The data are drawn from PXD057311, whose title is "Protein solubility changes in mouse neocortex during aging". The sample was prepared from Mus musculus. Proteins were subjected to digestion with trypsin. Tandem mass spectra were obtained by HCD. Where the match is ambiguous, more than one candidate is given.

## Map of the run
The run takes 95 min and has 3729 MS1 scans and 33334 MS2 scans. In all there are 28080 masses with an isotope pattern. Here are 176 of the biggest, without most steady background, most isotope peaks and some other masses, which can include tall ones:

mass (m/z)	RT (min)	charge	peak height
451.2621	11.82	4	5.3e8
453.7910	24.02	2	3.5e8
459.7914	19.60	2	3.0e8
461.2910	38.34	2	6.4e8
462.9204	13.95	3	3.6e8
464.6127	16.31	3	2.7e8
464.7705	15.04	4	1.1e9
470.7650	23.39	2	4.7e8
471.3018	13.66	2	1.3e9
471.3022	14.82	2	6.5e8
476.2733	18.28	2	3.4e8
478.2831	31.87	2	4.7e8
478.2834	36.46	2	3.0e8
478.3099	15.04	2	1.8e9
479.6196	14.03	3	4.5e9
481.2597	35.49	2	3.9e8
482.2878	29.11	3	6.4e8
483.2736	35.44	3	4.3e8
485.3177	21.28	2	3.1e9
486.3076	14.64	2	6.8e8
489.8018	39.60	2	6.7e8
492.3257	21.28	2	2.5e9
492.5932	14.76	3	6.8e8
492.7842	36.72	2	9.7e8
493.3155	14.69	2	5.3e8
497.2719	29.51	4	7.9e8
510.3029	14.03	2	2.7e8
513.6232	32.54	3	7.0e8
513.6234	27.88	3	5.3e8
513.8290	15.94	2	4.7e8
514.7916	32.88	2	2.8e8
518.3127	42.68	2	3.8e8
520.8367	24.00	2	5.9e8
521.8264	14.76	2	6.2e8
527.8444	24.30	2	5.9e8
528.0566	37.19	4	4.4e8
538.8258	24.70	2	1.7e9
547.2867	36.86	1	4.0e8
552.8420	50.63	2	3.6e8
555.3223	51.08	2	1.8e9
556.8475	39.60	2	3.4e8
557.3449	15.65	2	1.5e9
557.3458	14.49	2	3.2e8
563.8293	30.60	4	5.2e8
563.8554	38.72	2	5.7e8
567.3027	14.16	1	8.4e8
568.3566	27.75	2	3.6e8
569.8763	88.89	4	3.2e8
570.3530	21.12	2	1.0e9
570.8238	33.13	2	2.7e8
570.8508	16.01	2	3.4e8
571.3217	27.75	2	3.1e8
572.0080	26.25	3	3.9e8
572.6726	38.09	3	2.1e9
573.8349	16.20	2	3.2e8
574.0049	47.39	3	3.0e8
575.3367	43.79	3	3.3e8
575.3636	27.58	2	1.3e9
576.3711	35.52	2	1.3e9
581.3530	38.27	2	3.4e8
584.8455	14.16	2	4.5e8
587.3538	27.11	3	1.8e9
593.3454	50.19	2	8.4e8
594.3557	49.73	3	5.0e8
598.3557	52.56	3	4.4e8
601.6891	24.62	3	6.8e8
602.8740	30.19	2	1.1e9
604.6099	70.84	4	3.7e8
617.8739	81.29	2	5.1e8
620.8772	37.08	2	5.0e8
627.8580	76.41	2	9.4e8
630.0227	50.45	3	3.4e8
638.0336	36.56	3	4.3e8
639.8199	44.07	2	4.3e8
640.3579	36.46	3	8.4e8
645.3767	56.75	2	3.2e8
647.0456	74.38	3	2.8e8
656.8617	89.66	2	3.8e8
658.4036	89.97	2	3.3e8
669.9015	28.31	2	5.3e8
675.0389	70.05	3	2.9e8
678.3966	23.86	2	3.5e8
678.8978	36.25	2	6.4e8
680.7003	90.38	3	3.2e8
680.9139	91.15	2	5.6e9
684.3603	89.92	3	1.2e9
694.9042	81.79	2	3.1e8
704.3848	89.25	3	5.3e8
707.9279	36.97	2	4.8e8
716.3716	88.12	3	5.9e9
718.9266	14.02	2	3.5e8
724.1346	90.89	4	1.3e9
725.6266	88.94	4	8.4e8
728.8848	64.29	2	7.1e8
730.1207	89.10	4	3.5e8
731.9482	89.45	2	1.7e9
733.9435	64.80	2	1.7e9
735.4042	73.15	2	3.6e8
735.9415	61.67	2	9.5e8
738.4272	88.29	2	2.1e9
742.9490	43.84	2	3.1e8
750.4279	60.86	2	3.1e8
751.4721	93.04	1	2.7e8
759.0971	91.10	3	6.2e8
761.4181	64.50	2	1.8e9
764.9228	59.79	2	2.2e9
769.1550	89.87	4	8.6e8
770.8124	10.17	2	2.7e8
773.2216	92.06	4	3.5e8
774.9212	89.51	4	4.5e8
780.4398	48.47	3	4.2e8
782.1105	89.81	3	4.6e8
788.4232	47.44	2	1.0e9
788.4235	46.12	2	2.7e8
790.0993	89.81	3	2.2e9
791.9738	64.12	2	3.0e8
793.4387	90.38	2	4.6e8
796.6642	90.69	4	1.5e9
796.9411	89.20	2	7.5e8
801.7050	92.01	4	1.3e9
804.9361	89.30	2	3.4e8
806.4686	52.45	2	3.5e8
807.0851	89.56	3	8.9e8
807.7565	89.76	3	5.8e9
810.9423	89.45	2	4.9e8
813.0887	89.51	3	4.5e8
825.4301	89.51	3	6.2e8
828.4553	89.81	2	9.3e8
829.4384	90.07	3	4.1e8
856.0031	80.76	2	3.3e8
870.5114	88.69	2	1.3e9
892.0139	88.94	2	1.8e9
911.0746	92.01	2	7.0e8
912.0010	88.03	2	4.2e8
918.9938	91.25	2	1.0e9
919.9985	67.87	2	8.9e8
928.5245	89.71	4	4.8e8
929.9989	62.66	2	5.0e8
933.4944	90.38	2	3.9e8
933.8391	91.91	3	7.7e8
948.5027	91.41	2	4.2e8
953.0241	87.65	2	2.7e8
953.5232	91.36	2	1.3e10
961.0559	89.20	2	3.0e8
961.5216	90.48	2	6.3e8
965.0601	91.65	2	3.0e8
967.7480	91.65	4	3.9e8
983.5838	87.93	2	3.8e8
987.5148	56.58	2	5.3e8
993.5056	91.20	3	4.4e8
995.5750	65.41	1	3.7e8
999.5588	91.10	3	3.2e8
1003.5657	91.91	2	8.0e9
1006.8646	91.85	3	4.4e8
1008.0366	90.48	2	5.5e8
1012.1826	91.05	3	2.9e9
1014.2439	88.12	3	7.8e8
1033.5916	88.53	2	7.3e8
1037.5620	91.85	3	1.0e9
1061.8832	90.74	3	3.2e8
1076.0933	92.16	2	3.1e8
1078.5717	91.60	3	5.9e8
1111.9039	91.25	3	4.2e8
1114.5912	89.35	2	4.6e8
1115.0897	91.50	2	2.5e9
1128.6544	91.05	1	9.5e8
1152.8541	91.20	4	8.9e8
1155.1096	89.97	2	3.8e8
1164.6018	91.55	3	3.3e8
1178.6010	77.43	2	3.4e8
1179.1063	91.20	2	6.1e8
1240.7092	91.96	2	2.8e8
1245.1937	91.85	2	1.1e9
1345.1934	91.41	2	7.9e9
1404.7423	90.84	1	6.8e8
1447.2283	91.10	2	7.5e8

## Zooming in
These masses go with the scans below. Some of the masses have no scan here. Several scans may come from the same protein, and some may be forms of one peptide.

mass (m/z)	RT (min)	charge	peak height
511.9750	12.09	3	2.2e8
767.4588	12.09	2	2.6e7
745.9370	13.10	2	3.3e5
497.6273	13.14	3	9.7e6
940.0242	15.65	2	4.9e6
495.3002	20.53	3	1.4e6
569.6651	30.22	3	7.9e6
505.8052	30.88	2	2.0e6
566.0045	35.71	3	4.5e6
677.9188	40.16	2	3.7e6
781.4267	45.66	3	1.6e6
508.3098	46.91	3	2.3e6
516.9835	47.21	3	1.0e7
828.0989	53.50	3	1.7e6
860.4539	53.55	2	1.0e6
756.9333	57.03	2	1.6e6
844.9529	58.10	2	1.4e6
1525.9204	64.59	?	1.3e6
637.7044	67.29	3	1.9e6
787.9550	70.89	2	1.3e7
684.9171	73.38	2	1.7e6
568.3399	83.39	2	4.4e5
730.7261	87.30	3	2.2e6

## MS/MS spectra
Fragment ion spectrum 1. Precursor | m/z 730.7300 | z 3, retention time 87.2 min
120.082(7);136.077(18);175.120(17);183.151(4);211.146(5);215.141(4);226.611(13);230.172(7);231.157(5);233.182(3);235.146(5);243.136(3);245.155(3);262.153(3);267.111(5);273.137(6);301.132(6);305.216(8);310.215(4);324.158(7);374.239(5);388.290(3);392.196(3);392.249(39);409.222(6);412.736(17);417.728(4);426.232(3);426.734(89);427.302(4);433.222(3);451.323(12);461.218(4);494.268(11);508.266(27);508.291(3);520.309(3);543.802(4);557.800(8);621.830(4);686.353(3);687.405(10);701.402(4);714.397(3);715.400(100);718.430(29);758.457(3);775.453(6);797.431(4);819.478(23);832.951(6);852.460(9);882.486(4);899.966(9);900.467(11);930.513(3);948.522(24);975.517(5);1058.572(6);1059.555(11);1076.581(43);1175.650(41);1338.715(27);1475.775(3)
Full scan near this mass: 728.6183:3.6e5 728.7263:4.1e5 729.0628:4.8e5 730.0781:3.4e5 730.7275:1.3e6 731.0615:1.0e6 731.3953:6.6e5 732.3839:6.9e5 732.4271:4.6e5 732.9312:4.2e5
ID: (tmtpro)-SPPEHYVQETPLVFSR
Certainty: confident, 99%
Peaks accounted for:
175.120 y1
262.153 y2
409.222 y3
508.291 y4
718.430 y6
819.478 y7
948.522 y8
1076.581 y9
1175.650 y10
1338.715 y11
1475.775 y12
899.966 y15++
392.249 b1
715.400 b4
852.460 b5
426.734 b5++
508.266 b6++
557.800 b7++
621.830 b8++
686.353 b9++
392.196 y3-NH3
701.402 y6-NH3
930.513 y8-H2O
1058.572 y9-H2O
1059.555 y9-NH3
417.728 b5-H2O++
687.405 a4
183.151 int. PL-CO
211.146 int. PL
267.111 int. EH
273.137 int. HY-CO
301.132 int. HY
310.215 int. PLV
324.158 int. PPE
461.218 int. PPEH
120.082 immonium F
136.077 immonium Y
305.216 whole tag
900.467 y15++ iso1

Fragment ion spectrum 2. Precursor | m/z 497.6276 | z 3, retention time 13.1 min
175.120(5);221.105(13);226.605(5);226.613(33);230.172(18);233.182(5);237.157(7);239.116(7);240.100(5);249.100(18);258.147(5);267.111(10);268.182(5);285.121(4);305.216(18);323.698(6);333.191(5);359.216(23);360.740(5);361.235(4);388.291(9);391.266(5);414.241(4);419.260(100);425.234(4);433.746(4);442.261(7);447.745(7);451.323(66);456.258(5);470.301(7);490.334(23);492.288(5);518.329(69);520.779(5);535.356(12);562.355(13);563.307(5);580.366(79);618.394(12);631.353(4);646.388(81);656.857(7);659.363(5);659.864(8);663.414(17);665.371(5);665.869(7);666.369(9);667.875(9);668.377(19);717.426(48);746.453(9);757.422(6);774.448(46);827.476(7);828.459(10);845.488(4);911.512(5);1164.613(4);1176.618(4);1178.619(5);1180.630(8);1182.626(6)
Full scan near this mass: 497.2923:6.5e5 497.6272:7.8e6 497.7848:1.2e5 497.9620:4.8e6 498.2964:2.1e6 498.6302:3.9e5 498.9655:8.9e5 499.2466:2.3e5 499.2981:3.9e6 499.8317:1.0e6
ID: (tmtpro)-NVQQHEK(tmtpro)
Certainty: confident, 99%
Peaks accounted for:
451.323 y1
580.366 y2
717.426 y3
359.216 y3++
845.488 y4
419.260 b1
518.329 b2
646.388 b3
774.448 b4
911.512 b5
456.258 b5++
520.779 b6++
562.355 y2-H2O
827.476 y4-H2O
828.459 y4-NH3
414.241 y4-H2O++
757.422 b4-NH3
447.745 b5-NH3++
391.266 a1
490.334 a2
618.394 a3
746.453 a4
239.116 int. HE-CO
249.100 int. HE-H2O
267.111 int. HE
305.216 whole tag

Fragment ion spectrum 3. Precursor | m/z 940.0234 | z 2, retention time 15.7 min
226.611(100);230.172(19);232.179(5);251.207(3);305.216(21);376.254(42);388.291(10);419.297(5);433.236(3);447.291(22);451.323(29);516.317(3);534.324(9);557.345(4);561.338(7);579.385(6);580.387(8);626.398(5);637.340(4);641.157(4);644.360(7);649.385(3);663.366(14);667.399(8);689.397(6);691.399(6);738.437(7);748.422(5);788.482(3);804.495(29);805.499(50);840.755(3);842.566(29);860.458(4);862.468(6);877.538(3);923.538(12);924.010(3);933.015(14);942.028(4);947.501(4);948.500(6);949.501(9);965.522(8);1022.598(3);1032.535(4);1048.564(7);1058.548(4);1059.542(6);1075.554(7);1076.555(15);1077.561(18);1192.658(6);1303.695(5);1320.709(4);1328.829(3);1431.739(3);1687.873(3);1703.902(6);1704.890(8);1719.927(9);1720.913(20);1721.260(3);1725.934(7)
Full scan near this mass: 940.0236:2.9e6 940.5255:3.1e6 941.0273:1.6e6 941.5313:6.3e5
ID: (tmtpro)-AANQGNSQPQQK(tmtpro)
Certainty: confident, 99%
Peaks accounted for:
451.323 y1
579.385 y2
804.495 y4
376.254 b1
447.291 b2
561.338 b3
689.397 b4
860.458 b6
947.501 b7
1075.554 b8
419.297 a2
305.216 whole tag

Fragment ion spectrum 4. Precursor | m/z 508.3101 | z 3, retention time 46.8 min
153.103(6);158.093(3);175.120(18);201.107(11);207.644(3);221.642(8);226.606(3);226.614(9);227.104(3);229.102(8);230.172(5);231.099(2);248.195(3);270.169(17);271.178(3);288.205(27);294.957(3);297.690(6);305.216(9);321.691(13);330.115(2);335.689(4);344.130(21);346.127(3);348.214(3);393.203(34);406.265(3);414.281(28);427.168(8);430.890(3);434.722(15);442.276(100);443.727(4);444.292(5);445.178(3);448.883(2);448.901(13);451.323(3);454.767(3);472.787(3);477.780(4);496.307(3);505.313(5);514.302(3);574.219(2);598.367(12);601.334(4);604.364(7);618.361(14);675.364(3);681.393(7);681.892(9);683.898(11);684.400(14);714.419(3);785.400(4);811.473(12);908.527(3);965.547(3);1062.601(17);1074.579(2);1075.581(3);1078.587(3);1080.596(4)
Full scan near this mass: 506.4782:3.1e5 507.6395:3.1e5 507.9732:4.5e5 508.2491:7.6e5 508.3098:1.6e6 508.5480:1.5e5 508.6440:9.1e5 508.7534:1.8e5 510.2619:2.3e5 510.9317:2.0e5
ID: (tmtpro)-RPGPPLSPEIR
Certainty: confident, 99%
Peaks accounted for:
175.120 y1
288.205 y2
514.302 y4
601.334 y5
714.419 y6
811.473 y7
908.527 y8
454.767 y8++
965.547 y9
1062.601 y10
505.313 b7++
618.361 b9++
158.093 y1-NH3
271.178 y2-NH3
598.367 b3-NH3
348.214 b4-NH3++
496.307 b7-H2O++
305.216 whole tag

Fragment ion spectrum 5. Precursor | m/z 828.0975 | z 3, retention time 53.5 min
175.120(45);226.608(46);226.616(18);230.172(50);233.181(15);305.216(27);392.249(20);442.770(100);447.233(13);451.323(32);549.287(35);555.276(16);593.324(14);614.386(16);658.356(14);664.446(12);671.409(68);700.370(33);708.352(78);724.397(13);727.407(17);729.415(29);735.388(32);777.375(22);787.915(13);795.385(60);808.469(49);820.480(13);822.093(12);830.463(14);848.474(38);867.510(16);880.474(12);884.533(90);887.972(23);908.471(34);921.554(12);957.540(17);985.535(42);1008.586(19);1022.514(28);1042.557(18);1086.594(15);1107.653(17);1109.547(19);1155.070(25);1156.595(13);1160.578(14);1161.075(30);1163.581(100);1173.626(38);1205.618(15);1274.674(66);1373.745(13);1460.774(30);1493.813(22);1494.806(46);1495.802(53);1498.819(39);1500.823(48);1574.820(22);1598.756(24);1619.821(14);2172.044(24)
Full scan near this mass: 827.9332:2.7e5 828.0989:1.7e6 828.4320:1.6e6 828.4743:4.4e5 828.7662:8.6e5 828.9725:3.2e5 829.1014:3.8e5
ID: (tmtpro)-SSNDSLNSVTSSDGYGK(tmtpro)R
Certainty: confident, 99%
Peaks accounted for:
175.120 y1
664.446 y3
884.533 y5
442.770 y5++
1086.594 y7
1173.626 y8
1274.674 y9
1373.745 y10
1460.774 y11
1574.820 y12
787.915 y12++
887.972 y14++
392.249 b1
593.324 b3
708.352 b4
795.385 b5
908.471 b6
1022.514 b7
1109.547 b8
1598.756 b13
867.510 y5-NH3
1156.595 y8-NH3
777.375 b5-H2O
880.474 a6
822.093 parent-H2O+++
305.216 whole tag

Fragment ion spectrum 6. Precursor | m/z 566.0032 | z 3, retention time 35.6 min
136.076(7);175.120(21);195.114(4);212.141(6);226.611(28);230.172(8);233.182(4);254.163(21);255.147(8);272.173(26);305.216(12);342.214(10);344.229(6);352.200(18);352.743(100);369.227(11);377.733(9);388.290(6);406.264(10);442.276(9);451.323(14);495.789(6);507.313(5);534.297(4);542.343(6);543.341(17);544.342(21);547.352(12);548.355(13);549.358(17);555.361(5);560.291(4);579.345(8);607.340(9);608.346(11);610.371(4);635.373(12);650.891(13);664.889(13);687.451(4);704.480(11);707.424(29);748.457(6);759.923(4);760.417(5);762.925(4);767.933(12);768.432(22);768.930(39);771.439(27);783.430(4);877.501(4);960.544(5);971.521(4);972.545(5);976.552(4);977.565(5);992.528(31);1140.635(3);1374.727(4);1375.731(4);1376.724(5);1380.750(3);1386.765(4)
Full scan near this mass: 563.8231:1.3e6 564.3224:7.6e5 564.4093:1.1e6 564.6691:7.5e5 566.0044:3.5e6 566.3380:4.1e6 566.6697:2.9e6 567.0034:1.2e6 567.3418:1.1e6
ID: (tmtpro)-TTQIEDPRK(tmtpro)
Certainty: confident, 98%
Peaks accounted for:
451.323 y1
704.480 y3
352.743 y3++
406.264 b1
507.313 b2
635.373 b3
748.457 b4
877.501 b5
992.528 b6
687.451 y3-NH3
344.229 y3-NH3++
305.216 whole tag
Likely also present: (tmtpro)-TNSLNRPGALPPR, charge 3, m/z 566.34; its peaks: y1 175.120, y2 272.173, y3 369.227, b3 607.340, y6 610.371, y7 707.424, y9 977.565

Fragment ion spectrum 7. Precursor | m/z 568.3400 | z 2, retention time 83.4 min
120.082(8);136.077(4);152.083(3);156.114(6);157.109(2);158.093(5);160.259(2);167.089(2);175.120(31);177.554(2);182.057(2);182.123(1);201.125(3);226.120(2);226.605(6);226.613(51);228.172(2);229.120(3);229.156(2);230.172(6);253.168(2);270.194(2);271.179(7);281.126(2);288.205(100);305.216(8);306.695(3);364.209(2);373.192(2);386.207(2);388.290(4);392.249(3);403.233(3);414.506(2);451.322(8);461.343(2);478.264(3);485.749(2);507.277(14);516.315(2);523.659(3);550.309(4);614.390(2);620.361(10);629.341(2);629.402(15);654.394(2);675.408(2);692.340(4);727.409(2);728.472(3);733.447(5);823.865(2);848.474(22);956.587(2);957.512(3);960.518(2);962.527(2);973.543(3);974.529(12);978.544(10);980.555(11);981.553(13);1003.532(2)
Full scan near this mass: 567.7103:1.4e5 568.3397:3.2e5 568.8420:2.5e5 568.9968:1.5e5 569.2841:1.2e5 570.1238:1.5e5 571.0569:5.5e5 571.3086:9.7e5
ID: (tmtpro)-SDIIDLR
Certainty: likely, 75%
Close rivals: (tmtpro)-SDILDLR (unlikely, 20%)
Fragments explained for the first candidate:
175.120 y1
288.205 y2
403.233 y3
516.315 y4
629.402 y5
392.249 b1
507.277 b2
620.361 b3
733.447 b4
848.474 b5
157.109 y1-H2O
158.093 y1-NH3
270.194 y2-H2O
271.179 y2-NH3
386.207 y3-NH3
306.695 y5-NH3++
727.409 y6-NH3
364.209 y6-NH3++
201.125 int. DI-CO
229.120 int. DI
305.216 whole tag

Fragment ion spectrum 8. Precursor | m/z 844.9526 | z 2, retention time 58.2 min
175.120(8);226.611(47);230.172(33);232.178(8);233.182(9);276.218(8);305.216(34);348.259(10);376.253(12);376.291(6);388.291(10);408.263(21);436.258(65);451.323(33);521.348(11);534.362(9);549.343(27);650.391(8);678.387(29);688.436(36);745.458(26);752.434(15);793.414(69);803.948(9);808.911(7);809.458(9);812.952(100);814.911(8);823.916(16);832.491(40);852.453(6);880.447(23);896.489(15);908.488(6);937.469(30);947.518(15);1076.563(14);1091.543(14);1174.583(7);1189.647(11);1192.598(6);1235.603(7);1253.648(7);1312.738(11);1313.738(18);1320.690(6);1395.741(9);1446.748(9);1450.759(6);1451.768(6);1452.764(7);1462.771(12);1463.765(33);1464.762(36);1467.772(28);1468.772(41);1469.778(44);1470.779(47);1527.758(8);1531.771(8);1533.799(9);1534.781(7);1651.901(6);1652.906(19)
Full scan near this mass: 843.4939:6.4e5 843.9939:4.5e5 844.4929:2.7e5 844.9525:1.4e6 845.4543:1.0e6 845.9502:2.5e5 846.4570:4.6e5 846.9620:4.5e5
ID: (tmtpro)-MIEDSGPGM(ox)K(tmtpro)
Certainty: confident, 99%
Peaks accounted for:
451.323 y1
752.434 y4
809.458 y5
896.489 y6
1253.648 y9
436.258 b1
549.343 b2
678.387 b3
793.414 b4
880.447 b5
937.469 b6
1091.543 b8
534.362 y2-CH4SO
688.436 y4-CH4SO
745.458 y5-CH4SO
832.491 y6-CH4SO
947.518 y7-CH4SO
1076.563 y8-CH4SO
1189.647 y9-CH4SO
1174.583 b9-CH4SO
408.263 a1
521.348 a2
650.391 a3
852.453 a5
812.952 parent-CH4SO++
305.216 whole tag

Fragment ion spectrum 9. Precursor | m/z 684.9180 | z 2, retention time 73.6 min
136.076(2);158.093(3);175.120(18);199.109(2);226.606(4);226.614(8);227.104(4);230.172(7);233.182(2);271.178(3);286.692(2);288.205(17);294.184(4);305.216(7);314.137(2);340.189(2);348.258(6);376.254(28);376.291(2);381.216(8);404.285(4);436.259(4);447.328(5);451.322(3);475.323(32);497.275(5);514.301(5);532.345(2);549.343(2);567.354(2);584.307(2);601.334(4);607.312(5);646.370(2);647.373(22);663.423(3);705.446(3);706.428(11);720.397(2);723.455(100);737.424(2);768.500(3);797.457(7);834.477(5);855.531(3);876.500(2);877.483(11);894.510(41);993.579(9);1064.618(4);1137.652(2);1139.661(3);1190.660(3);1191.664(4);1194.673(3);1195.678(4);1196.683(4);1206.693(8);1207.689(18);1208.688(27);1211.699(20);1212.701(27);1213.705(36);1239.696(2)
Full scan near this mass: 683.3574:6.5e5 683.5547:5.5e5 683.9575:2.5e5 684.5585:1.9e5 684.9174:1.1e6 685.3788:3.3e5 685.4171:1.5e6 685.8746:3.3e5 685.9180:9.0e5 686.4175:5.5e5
ID: (tmtpro)-AVPPVSPELR
Certainty: confident, 99%
Peaks accounted for:
175.120 y1
288.205 y2
514.301 y4
601.334 y5
797.457 y7
894.510 y8
993.579 y9
376.254 b1
475.323 b2
768.500 b5
855.531 b6
158.093 y1-NH3
271.178 y2-NH3
497.275 y4-NH3
584.307 y5-NH3
876.500 y8-H2O
877.483 y8-NH3
348.258 a1
447.328 a2
294.184 int. VPP
314.137 int. SPE
340.189 int. PEL
381.216 int. PPVS
607.312 int. PPVSPE
305.216 whole tag

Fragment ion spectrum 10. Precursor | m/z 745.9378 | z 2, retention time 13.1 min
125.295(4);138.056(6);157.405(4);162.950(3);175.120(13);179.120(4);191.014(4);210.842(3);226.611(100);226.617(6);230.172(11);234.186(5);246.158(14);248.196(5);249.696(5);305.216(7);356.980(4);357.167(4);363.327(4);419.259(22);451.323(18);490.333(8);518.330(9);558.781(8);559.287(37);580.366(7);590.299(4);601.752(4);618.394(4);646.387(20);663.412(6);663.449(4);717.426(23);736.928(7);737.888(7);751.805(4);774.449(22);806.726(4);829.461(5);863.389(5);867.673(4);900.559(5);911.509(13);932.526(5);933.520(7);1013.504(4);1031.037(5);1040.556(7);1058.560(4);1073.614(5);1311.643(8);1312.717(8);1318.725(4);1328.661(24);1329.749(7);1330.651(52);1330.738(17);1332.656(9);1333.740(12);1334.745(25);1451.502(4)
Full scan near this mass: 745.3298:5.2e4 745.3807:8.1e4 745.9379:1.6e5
Same neutral mass as scan 2, in a different charge state and at about the same time. Shared peaks include that scan's b1, b2, b3, b4, b5, y1, y2 and y3.
ID: (tmtpro)-NVQQHEK(tmtpro)
Certainty: confident, 99%
Peaks accounted for:
451.323 y1
580.366 y2
717.426 y3
419.259 b1
518.330 b2
646.387 b3
774.449 b4
911.509 b5
1040.556 b6
490.333 a2
618.394 a3
736.928 parent-H2O++
305.216 whole tag

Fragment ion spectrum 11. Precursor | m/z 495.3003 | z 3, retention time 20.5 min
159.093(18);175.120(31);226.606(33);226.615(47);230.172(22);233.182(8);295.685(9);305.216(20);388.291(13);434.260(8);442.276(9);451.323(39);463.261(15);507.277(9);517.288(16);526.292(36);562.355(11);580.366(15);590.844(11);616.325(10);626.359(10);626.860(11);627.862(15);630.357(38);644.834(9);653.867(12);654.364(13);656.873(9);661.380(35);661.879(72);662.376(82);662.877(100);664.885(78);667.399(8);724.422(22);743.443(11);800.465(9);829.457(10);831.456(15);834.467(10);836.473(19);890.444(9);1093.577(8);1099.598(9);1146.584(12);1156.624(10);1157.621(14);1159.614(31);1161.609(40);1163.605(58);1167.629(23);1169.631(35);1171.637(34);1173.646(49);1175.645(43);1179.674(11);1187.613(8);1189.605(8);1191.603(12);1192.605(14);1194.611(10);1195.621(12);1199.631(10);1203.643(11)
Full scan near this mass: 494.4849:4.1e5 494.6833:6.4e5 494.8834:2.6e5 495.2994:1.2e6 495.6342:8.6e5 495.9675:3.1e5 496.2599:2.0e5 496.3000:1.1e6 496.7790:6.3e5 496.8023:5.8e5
ID: (tmtpro)-ERGLGSEK(tmtpro)
Certainty: probable, 90%
Peaks accounted for:
451.323 y1
580.366 y2
667.399 y3
724.422 y4
434.260 b1
295.685 b2++
517.288 b7++
562.355 y2-H2O
630.357 b3-NH3
743.443 b4-NH3
800.465 b5-NH3
305.216 whole tag

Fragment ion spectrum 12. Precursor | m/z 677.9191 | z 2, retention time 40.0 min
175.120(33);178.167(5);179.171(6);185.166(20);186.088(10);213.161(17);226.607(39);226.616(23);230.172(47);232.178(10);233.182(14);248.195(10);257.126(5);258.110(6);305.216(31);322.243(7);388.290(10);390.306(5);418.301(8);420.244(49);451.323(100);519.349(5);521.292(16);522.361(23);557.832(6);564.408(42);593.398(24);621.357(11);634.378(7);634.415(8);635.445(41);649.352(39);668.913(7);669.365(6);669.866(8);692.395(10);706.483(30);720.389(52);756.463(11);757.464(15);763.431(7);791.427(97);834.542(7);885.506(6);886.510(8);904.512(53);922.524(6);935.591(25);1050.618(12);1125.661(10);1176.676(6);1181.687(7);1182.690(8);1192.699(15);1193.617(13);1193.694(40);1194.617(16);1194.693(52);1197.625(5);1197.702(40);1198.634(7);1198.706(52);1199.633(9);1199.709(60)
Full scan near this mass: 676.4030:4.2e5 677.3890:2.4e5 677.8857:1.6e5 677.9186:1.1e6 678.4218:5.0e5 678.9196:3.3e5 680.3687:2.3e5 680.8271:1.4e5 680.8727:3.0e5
ID: (tmtpro)-DTQAAIK(tmtpro)
Certainty: confident, 99%
Peaks accounted for:
451.323 y1
564.408 y2
635.445 y3
706.483 y4
834.542 y5
935.591 y6
420.244 b1
521.292 b2
649.352 b3
720.389 b4
791.427 b5
904.512 b6
886.510 b6-H2O
621.357 a3
692.395 a4
763.431 a5
668.913 parent-H2O++
305.216 whole tag

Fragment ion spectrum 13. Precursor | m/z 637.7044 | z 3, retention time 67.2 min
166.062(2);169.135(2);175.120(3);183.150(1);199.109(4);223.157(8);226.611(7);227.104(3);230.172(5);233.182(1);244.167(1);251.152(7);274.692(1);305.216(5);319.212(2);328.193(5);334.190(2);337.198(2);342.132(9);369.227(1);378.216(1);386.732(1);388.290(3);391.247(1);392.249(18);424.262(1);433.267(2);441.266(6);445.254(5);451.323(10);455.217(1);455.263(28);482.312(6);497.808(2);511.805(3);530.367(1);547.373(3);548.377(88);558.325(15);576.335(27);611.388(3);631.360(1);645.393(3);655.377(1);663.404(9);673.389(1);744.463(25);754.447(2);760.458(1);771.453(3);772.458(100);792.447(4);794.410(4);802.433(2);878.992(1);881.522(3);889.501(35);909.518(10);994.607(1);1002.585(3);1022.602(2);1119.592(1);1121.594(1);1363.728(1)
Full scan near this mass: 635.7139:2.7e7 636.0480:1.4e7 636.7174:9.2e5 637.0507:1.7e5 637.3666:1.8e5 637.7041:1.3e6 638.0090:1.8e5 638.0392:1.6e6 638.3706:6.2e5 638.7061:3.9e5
ID: (tmtpro)-SPSPVHLPEDPK(tmtpro)
Certainty: confident, 99%
Peaks accounted for:
451.323 y1
548.377 y2
274.692 y2++
663.404 y3
792.447 y4
889.501 y5
445.254 y5++
1002.585 y6
392.249 b1
576.335 b3
673.389 b4
772.458 b5
909.518 b6
455.263 b6++
1022.602 b7
511.805 b7++
1363.728 b10
530.367 y2-H2O
645.393 y3-H2O
558.325 b3-H2O
655.377 b4-H2O
754.447 b5-H2O
744.463 a5
881.522 a6
994.607 a7
199.109 int. PE-CO
223.157 int. HL-CO
227.104 int. PE
251.152 int. HL
334.190 int. PVH
342.132 int. PED
455.217 int. LPED
631.360 int. PSPVHL
305.216 whole tag

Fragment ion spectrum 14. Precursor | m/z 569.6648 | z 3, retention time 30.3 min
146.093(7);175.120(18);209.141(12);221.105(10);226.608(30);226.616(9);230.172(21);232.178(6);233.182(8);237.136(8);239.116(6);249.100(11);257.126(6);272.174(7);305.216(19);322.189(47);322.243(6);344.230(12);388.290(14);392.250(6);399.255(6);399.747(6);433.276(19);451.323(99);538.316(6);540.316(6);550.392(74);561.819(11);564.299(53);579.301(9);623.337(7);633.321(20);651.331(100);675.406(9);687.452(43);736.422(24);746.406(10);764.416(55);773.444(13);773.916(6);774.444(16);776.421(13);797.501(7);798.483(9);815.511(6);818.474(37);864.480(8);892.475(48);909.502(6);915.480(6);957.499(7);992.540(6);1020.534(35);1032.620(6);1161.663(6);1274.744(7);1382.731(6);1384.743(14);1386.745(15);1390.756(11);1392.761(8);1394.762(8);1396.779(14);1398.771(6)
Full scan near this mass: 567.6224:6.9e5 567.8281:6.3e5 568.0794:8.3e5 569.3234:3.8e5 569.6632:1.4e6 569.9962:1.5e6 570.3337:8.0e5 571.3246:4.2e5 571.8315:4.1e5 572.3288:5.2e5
ID: (tmtpro)-SGDSIQQHVK(tmtpro)
Certainty: confident, 99%
Peaks accounted for:
451.323 y1
550.392 y2
687.452 y3
344.230 y3++
815.511 y4
392.250 b1
564.299 b3
651.331 b4
764.416 b5
892.475 b6
1020.534 b7
579.301 b8++
797.501 y4-H2O
798.483 y4-NH3
399.747 y4-NH3++
633.321 b4-H2O
746.406 b5-H2O
623.337 a4
736.422 a5
864.480 a6
992.540 a7
209.141 int. HV-CO
237.136 int. HV
257.126 int. QQ
305.216 whole tag

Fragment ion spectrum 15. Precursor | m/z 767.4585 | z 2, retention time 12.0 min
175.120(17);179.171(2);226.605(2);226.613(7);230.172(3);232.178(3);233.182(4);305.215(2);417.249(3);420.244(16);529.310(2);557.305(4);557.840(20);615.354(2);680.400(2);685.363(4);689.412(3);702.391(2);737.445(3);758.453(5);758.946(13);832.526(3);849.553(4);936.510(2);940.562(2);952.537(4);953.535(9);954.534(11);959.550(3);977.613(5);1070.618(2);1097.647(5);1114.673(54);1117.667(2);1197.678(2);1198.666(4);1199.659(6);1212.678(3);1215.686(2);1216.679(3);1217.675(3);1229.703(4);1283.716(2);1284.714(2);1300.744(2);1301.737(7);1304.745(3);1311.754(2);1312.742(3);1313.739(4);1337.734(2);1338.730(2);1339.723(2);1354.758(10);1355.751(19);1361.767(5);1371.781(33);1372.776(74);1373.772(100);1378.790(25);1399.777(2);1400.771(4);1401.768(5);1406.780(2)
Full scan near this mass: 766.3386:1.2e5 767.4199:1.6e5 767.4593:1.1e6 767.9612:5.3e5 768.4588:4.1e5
ID: (tmtpro)-DHQK(tmtpro)LER
Certainty: confident, 98%
Peaks accounted for:
175.120 y1
417.249 y3
849.553 y4
977.613 y5
1114.673 y6
557.840 y6++
420.244 b1
557.305 b2
685.363 b3
1117.667 b4
680.400 b6++
832.526 y4-NH3
1097.647 y6-NH3
529.310 a2
758.453 parent-H2O++
758.946 parent-NH3++
305.215 whole tag

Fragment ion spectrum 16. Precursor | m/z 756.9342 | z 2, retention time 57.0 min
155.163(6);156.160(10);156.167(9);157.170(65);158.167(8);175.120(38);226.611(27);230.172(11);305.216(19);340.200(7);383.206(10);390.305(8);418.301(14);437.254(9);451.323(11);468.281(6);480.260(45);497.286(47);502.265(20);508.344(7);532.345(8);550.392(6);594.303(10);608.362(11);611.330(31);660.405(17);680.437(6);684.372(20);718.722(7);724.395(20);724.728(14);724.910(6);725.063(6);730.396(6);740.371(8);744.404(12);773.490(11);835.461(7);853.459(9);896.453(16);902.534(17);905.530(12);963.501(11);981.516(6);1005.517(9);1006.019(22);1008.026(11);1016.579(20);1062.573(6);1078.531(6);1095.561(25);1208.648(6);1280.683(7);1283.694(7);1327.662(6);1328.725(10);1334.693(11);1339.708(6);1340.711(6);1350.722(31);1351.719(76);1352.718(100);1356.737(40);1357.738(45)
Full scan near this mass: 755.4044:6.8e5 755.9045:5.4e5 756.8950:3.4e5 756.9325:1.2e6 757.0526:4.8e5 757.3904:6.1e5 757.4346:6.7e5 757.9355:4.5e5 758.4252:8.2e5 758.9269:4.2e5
ID: (tmtpro)-LNQLENPPQR
Certainty: confident, 99%
Peaks accounted for:
175.120 y1
497.286 y4
611.330 y5
740.371 y6
853.459 y7
981.516 y8
1095.561 y9
418.301 b1
532.345 b2
660.405 b3
773.490 b4
902.534 b5
1016.579 b6
383.206 y3-NH3
480.260 y4-NH3
594.303 y5-NH3
963.501 y8-H2O
1078.531 y9-NH3
390.305 a1
305.216 whole tag

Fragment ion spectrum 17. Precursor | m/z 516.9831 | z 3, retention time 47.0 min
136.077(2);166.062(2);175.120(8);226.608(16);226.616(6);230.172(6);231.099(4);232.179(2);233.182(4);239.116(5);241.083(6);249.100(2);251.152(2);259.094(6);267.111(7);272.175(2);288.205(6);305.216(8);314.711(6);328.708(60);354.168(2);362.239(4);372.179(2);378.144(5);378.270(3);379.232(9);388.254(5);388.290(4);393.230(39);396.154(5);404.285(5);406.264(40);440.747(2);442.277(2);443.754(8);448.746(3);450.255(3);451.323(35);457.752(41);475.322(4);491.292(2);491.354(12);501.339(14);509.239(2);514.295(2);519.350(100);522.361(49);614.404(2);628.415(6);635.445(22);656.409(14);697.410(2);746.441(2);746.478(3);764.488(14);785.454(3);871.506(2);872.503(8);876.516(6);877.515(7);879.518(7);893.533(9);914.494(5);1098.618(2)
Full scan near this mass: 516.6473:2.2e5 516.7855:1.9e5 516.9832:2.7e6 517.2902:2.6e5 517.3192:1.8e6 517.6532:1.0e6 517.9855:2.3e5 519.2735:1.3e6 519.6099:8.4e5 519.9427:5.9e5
ID: (tmtpro)-TIHEELAK(tmtpro)
Certainty: confident, 99%
Peaks accounted for:
451.323 y1
522.361 y2
635.445 y3
764.488 y4
893.533 y5
406.264 b1
519.350 b2
656.409 b3
328.708 b3++
785.454 b4
393.230 b4++
914.494 b5
457.752 b5++
514.295 b6++
1098.618 b7
746.478 y4-H2O
501.339 b2-H2O
448.746 b5-H2O++
378.270 a1
491.354 a2
628.415 a3
231.099 int. EE-CO
239.116 int. HE-CO
241.083 int. EE-H2O
249.100 int. HE-H2O
251.152 int. IH
259.094 int. EE
267.111 int. HE
354.168 int. EEL-H2O
372.179 int. EEL
378.144 int. HEE-H2O
396.154 int. HEE
509.239 int. IHEE
305.216 whole tag

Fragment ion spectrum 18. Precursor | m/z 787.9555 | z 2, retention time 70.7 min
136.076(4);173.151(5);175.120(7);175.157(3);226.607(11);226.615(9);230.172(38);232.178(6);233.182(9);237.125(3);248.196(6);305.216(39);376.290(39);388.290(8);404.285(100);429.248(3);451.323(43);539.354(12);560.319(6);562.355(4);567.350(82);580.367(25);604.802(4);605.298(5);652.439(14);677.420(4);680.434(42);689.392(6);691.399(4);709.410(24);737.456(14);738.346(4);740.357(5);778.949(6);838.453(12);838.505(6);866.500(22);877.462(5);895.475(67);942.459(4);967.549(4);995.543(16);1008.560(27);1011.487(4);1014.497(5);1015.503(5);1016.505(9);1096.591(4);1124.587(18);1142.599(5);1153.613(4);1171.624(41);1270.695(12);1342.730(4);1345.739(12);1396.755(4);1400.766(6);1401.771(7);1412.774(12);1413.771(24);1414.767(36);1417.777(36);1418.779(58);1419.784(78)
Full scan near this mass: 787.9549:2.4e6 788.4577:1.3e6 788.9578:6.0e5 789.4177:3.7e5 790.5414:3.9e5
ID: (tmtpro)-VYIGEEEK(tmtpro)
Certainty: confident, 99%
Peaks accounted for:
451.323 y1
580.367 y2
709.410 y3
838.453 y4
895.475 y5
1008.560 y6
1171.624 y7
404.285 b1
567.350 b2
680.434 b3
737.456 b4
866.500 b5
995.543 b6
1124.587 b7
562.355 y2-H2O
691.399 y3-H2O
877.462 y5-H2O
1153.613 y7-H2O
376.290 a1
539.354 a2
652.439 a3
838.505 a5
967.549 a6
1096.591 a7
778.949 parent-H2O++
136.076 immonium Y
305.216 whole tag

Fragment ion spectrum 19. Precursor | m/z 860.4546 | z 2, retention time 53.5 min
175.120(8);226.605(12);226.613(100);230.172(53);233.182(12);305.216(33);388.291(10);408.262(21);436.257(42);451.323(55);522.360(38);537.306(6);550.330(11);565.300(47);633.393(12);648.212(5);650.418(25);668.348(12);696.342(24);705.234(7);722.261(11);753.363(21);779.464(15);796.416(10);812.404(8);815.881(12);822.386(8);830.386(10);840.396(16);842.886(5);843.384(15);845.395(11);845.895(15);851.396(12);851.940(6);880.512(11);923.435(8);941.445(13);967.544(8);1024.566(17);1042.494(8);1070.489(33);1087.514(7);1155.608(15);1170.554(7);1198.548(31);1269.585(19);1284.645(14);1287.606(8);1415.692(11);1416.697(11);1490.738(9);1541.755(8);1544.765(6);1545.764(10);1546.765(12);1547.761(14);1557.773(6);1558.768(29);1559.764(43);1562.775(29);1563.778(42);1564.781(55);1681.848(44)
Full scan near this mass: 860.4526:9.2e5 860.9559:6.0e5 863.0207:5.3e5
ID: (tmtpro)-MEMGSTEQAK(tmtpro)
Certainty: confident, 99%
Peaks accounted for:
451.323 y1
522.360 y2
650.418 y3
779.464 y4
880.512 y5
967.544 y6
1024.566 y7
1155.608 y8
1284.645 y9
436.257 b1
565.300 b2
696.342 b3
753.363 b4
840.396 b5
941.445 b6
1070.489 b7
1198.548 b8
1269.585 b9
633.393 y3-NH3
822.386 b5-H2O
923.435 b6-H2O
408.262 a1
537.306 a2
668.348 a3
812.404 a5
1042.494 a7
1170.554 a8
851.940 parent-NH3++
305.216 whole tag

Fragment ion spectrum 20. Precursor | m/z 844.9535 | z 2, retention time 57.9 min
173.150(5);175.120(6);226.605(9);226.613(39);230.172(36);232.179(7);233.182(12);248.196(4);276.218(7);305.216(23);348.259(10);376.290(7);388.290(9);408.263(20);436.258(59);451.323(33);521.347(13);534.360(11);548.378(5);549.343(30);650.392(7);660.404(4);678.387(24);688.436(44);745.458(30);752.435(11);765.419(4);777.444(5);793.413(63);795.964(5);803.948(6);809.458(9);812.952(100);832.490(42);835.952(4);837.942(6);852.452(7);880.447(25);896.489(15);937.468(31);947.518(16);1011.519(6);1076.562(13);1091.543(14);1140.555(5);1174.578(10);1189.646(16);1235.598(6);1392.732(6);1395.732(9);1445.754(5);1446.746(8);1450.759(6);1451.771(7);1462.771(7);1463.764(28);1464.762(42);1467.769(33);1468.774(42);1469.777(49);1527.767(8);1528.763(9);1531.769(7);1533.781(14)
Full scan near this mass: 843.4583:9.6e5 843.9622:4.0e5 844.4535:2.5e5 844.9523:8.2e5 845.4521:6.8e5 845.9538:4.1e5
Same precursor as scan 8 and at about the same time. Recurring here: scan 8's b4, b5, b6, b8, y1, y4, y5 and y6.
ID: (tmtpro)-MIEDSGPGM(ox)K(tmtpro)
Certainty: confident, 99%
Peaks accounted for:
451.323 y1
752.435 y4
809.458 y5
896.489 y6
1011.519 y7
1140.555 y8
436.258 b1
549.343 b2
678.387 b3
793.413 b4
880.447 b5
937.468 b6
1091.543 b8
534.360 y2-CH4SO
688.436 y4-CH4SO
745.458 y5-CH4SO
832.490 y6-CH4SO
947.518 y7-CH4SO
1076.562 y8-CH4SO
1189.646 y9-CH4SO
1174.578 b9-CH4SO
408.263 a1
521.347 a2
650.392 a3
765.419 a4
852.452 a5
812.952 parent-CH4SO++
835.952 parent-H2O++
305.216 whole tag

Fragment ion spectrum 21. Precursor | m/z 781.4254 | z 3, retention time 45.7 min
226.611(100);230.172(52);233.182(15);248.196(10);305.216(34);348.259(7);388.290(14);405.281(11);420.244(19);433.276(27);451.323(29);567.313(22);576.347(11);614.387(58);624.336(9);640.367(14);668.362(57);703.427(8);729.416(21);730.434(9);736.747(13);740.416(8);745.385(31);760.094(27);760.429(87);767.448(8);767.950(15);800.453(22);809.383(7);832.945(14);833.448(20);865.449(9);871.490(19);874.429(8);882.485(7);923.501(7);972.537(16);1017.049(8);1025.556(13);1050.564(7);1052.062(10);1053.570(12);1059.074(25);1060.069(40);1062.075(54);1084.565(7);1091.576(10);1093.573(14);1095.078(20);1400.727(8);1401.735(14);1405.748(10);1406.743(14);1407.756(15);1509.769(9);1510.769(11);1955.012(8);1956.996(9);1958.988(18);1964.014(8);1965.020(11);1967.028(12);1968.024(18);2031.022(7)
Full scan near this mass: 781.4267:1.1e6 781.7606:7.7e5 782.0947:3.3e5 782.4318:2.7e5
ID: (tmtpro)-QM(ox)NDEK(tmtpro)TAADYK(tmtpro)
Certainty: confident, 99%
Peaks accounted for:
451.323 y1
614.387 y2
729.416 y3
800.453 y4
871.490 y5
972.537 y6
767.448 y8++
433.276 b1
809.383 b4
745.385 b4-CH4SO
874.429 b5-CH4SO
405.281 a1
760.094 parent-CH4SO+++
305.216 whole tag

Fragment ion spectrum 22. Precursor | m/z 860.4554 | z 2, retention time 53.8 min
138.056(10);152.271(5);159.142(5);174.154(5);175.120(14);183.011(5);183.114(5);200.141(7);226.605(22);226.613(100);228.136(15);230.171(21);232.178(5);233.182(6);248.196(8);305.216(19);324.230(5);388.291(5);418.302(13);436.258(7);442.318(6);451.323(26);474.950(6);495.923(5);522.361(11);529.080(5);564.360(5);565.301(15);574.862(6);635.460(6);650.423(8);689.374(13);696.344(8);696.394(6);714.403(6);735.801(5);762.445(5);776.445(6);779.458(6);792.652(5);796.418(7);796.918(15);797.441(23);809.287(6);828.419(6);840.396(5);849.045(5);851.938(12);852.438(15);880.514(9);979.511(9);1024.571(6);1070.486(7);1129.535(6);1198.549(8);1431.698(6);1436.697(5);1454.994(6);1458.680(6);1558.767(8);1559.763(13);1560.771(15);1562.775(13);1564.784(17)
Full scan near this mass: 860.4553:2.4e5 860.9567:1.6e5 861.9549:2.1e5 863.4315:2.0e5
The same precursor as scan 19 and at about the same time. Recurring here: that scan's b7, b8, y1, y2, y3, y4, y5 and y7.
ID: (tmtpro)-MEMGSTEQAK(tmtpro)
Certainty: confident, 99%
Peaks accounted for:
451.323 y1
522.361 y2
650.423 y3
779.458 y4
880.514 y5
1024.571 y7
436.258 b1
565.301 b2
696.344 b3
840.396 b5
1070.486 b7
1198.549 b8
762.445 y4-NH3
851.938 parent-NH3++
305.216 whole tag
852.438 parent-NH3++ iso1

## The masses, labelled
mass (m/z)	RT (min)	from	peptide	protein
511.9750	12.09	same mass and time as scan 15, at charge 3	(tmtpro)-DHQK(tmtpro)LER	Camk2b (or a close relative)
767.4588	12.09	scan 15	(tmtpro)-DHQK(tmtpro)LER	Camk2b (or a close relative)
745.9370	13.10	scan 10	(tmtpro)-NVQQHEK(tmtpro)	Nup205
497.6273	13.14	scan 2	(tmtpro)-NVQQHEK(tmtpro)	Nup205
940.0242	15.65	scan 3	(tmtpro)-AANQGNSQPQQK(tmtpro)	Rapgef4
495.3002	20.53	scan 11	(tmtpro)-ERGLGSEK(tmtpro)	Nup205
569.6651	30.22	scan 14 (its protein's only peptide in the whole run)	(tmtpro)-SGDSIQQHVK(tmtpro)	Pde8b (rests on one peptide)
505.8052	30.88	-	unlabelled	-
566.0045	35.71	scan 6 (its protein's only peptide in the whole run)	(tmtpro)-TTQIEDPRK(tmtpro)	Wwc2 (rests on one peptide)
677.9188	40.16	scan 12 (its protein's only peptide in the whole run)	(tmtpro)-DTQAAIK(tmtpro)	Tox2 (or a close relative) (rests on one peptide)
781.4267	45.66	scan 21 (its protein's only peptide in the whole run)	(tmtpro)-QM(ox)NDEK(tmtpro)TAADYK(tmtpro)	Nedd8 (rests on one peptide)
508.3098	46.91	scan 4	(tmtpro)-RPGPPLSPEIR	Champ1
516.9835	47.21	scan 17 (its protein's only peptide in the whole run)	(tmtpro)-TIHEELAK(tmtpro)	Dock10 (rests on one peptide)
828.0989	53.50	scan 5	(tmtpro)-SSNDSLNSVTSSDGYGK(tmtpro)R	Apc
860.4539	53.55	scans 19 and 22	(tmtpro)-MEMGSTEQAK(tmtpro)	Champ1
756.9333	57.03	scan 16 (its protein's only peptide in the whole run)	(tmtpro)-LNQLENPPQR	Fam107a (rests on one peptide)
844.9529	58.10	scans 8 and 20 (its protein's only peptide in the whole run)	(tmtpro)-MIEDSGPGM(ox)K(tmtpro)	Vps45 (rests on one peptide)
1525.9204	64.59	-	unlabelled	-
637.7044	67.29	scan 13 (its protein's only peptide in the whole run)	(tmtpro)-SPSPVHLPEDPK(tmtpro)	Larp4b (rests on one peptide)
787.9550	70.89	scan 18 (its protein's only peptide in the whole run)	(tmtpro)-VYIGEEEK(tmtpro)	Pip4k2c (rests on one peptide)
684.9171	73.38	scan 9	(tmtpro)-AVPPVSPELR	Champ1
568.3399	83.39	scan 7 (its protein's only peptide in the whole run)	(tmtpro)-SDIIDLR (I or L uncertain)	Krt32 (or a close relative), a contaminant (rests on one peptide)
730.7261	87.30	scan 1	(tmtpro)-SPPEHYVQETPLVFSR	Apc

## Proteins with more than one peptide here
- Scans 1 and 5: 2 peptides of Adenomatous polyposis coli protein (Apc, Q61315). These scans cover residues 957-974 and 1370-1385 of its 2845 residues.
- Scans 2, 10 and 11: 2 peptides of MKIAA0225 protein (Nup205, Q6ZQG1). These scans cover residues 119-125 and 264-271 of its 2067 residues.
- Scans 4, 9, 19 and 22: 3 peptides of Chromosome alignment-maintaining phosphoprotein 1 (Champ1, Q8K327). These scans cover residues 400-420 and 661-670 of its 802 residues.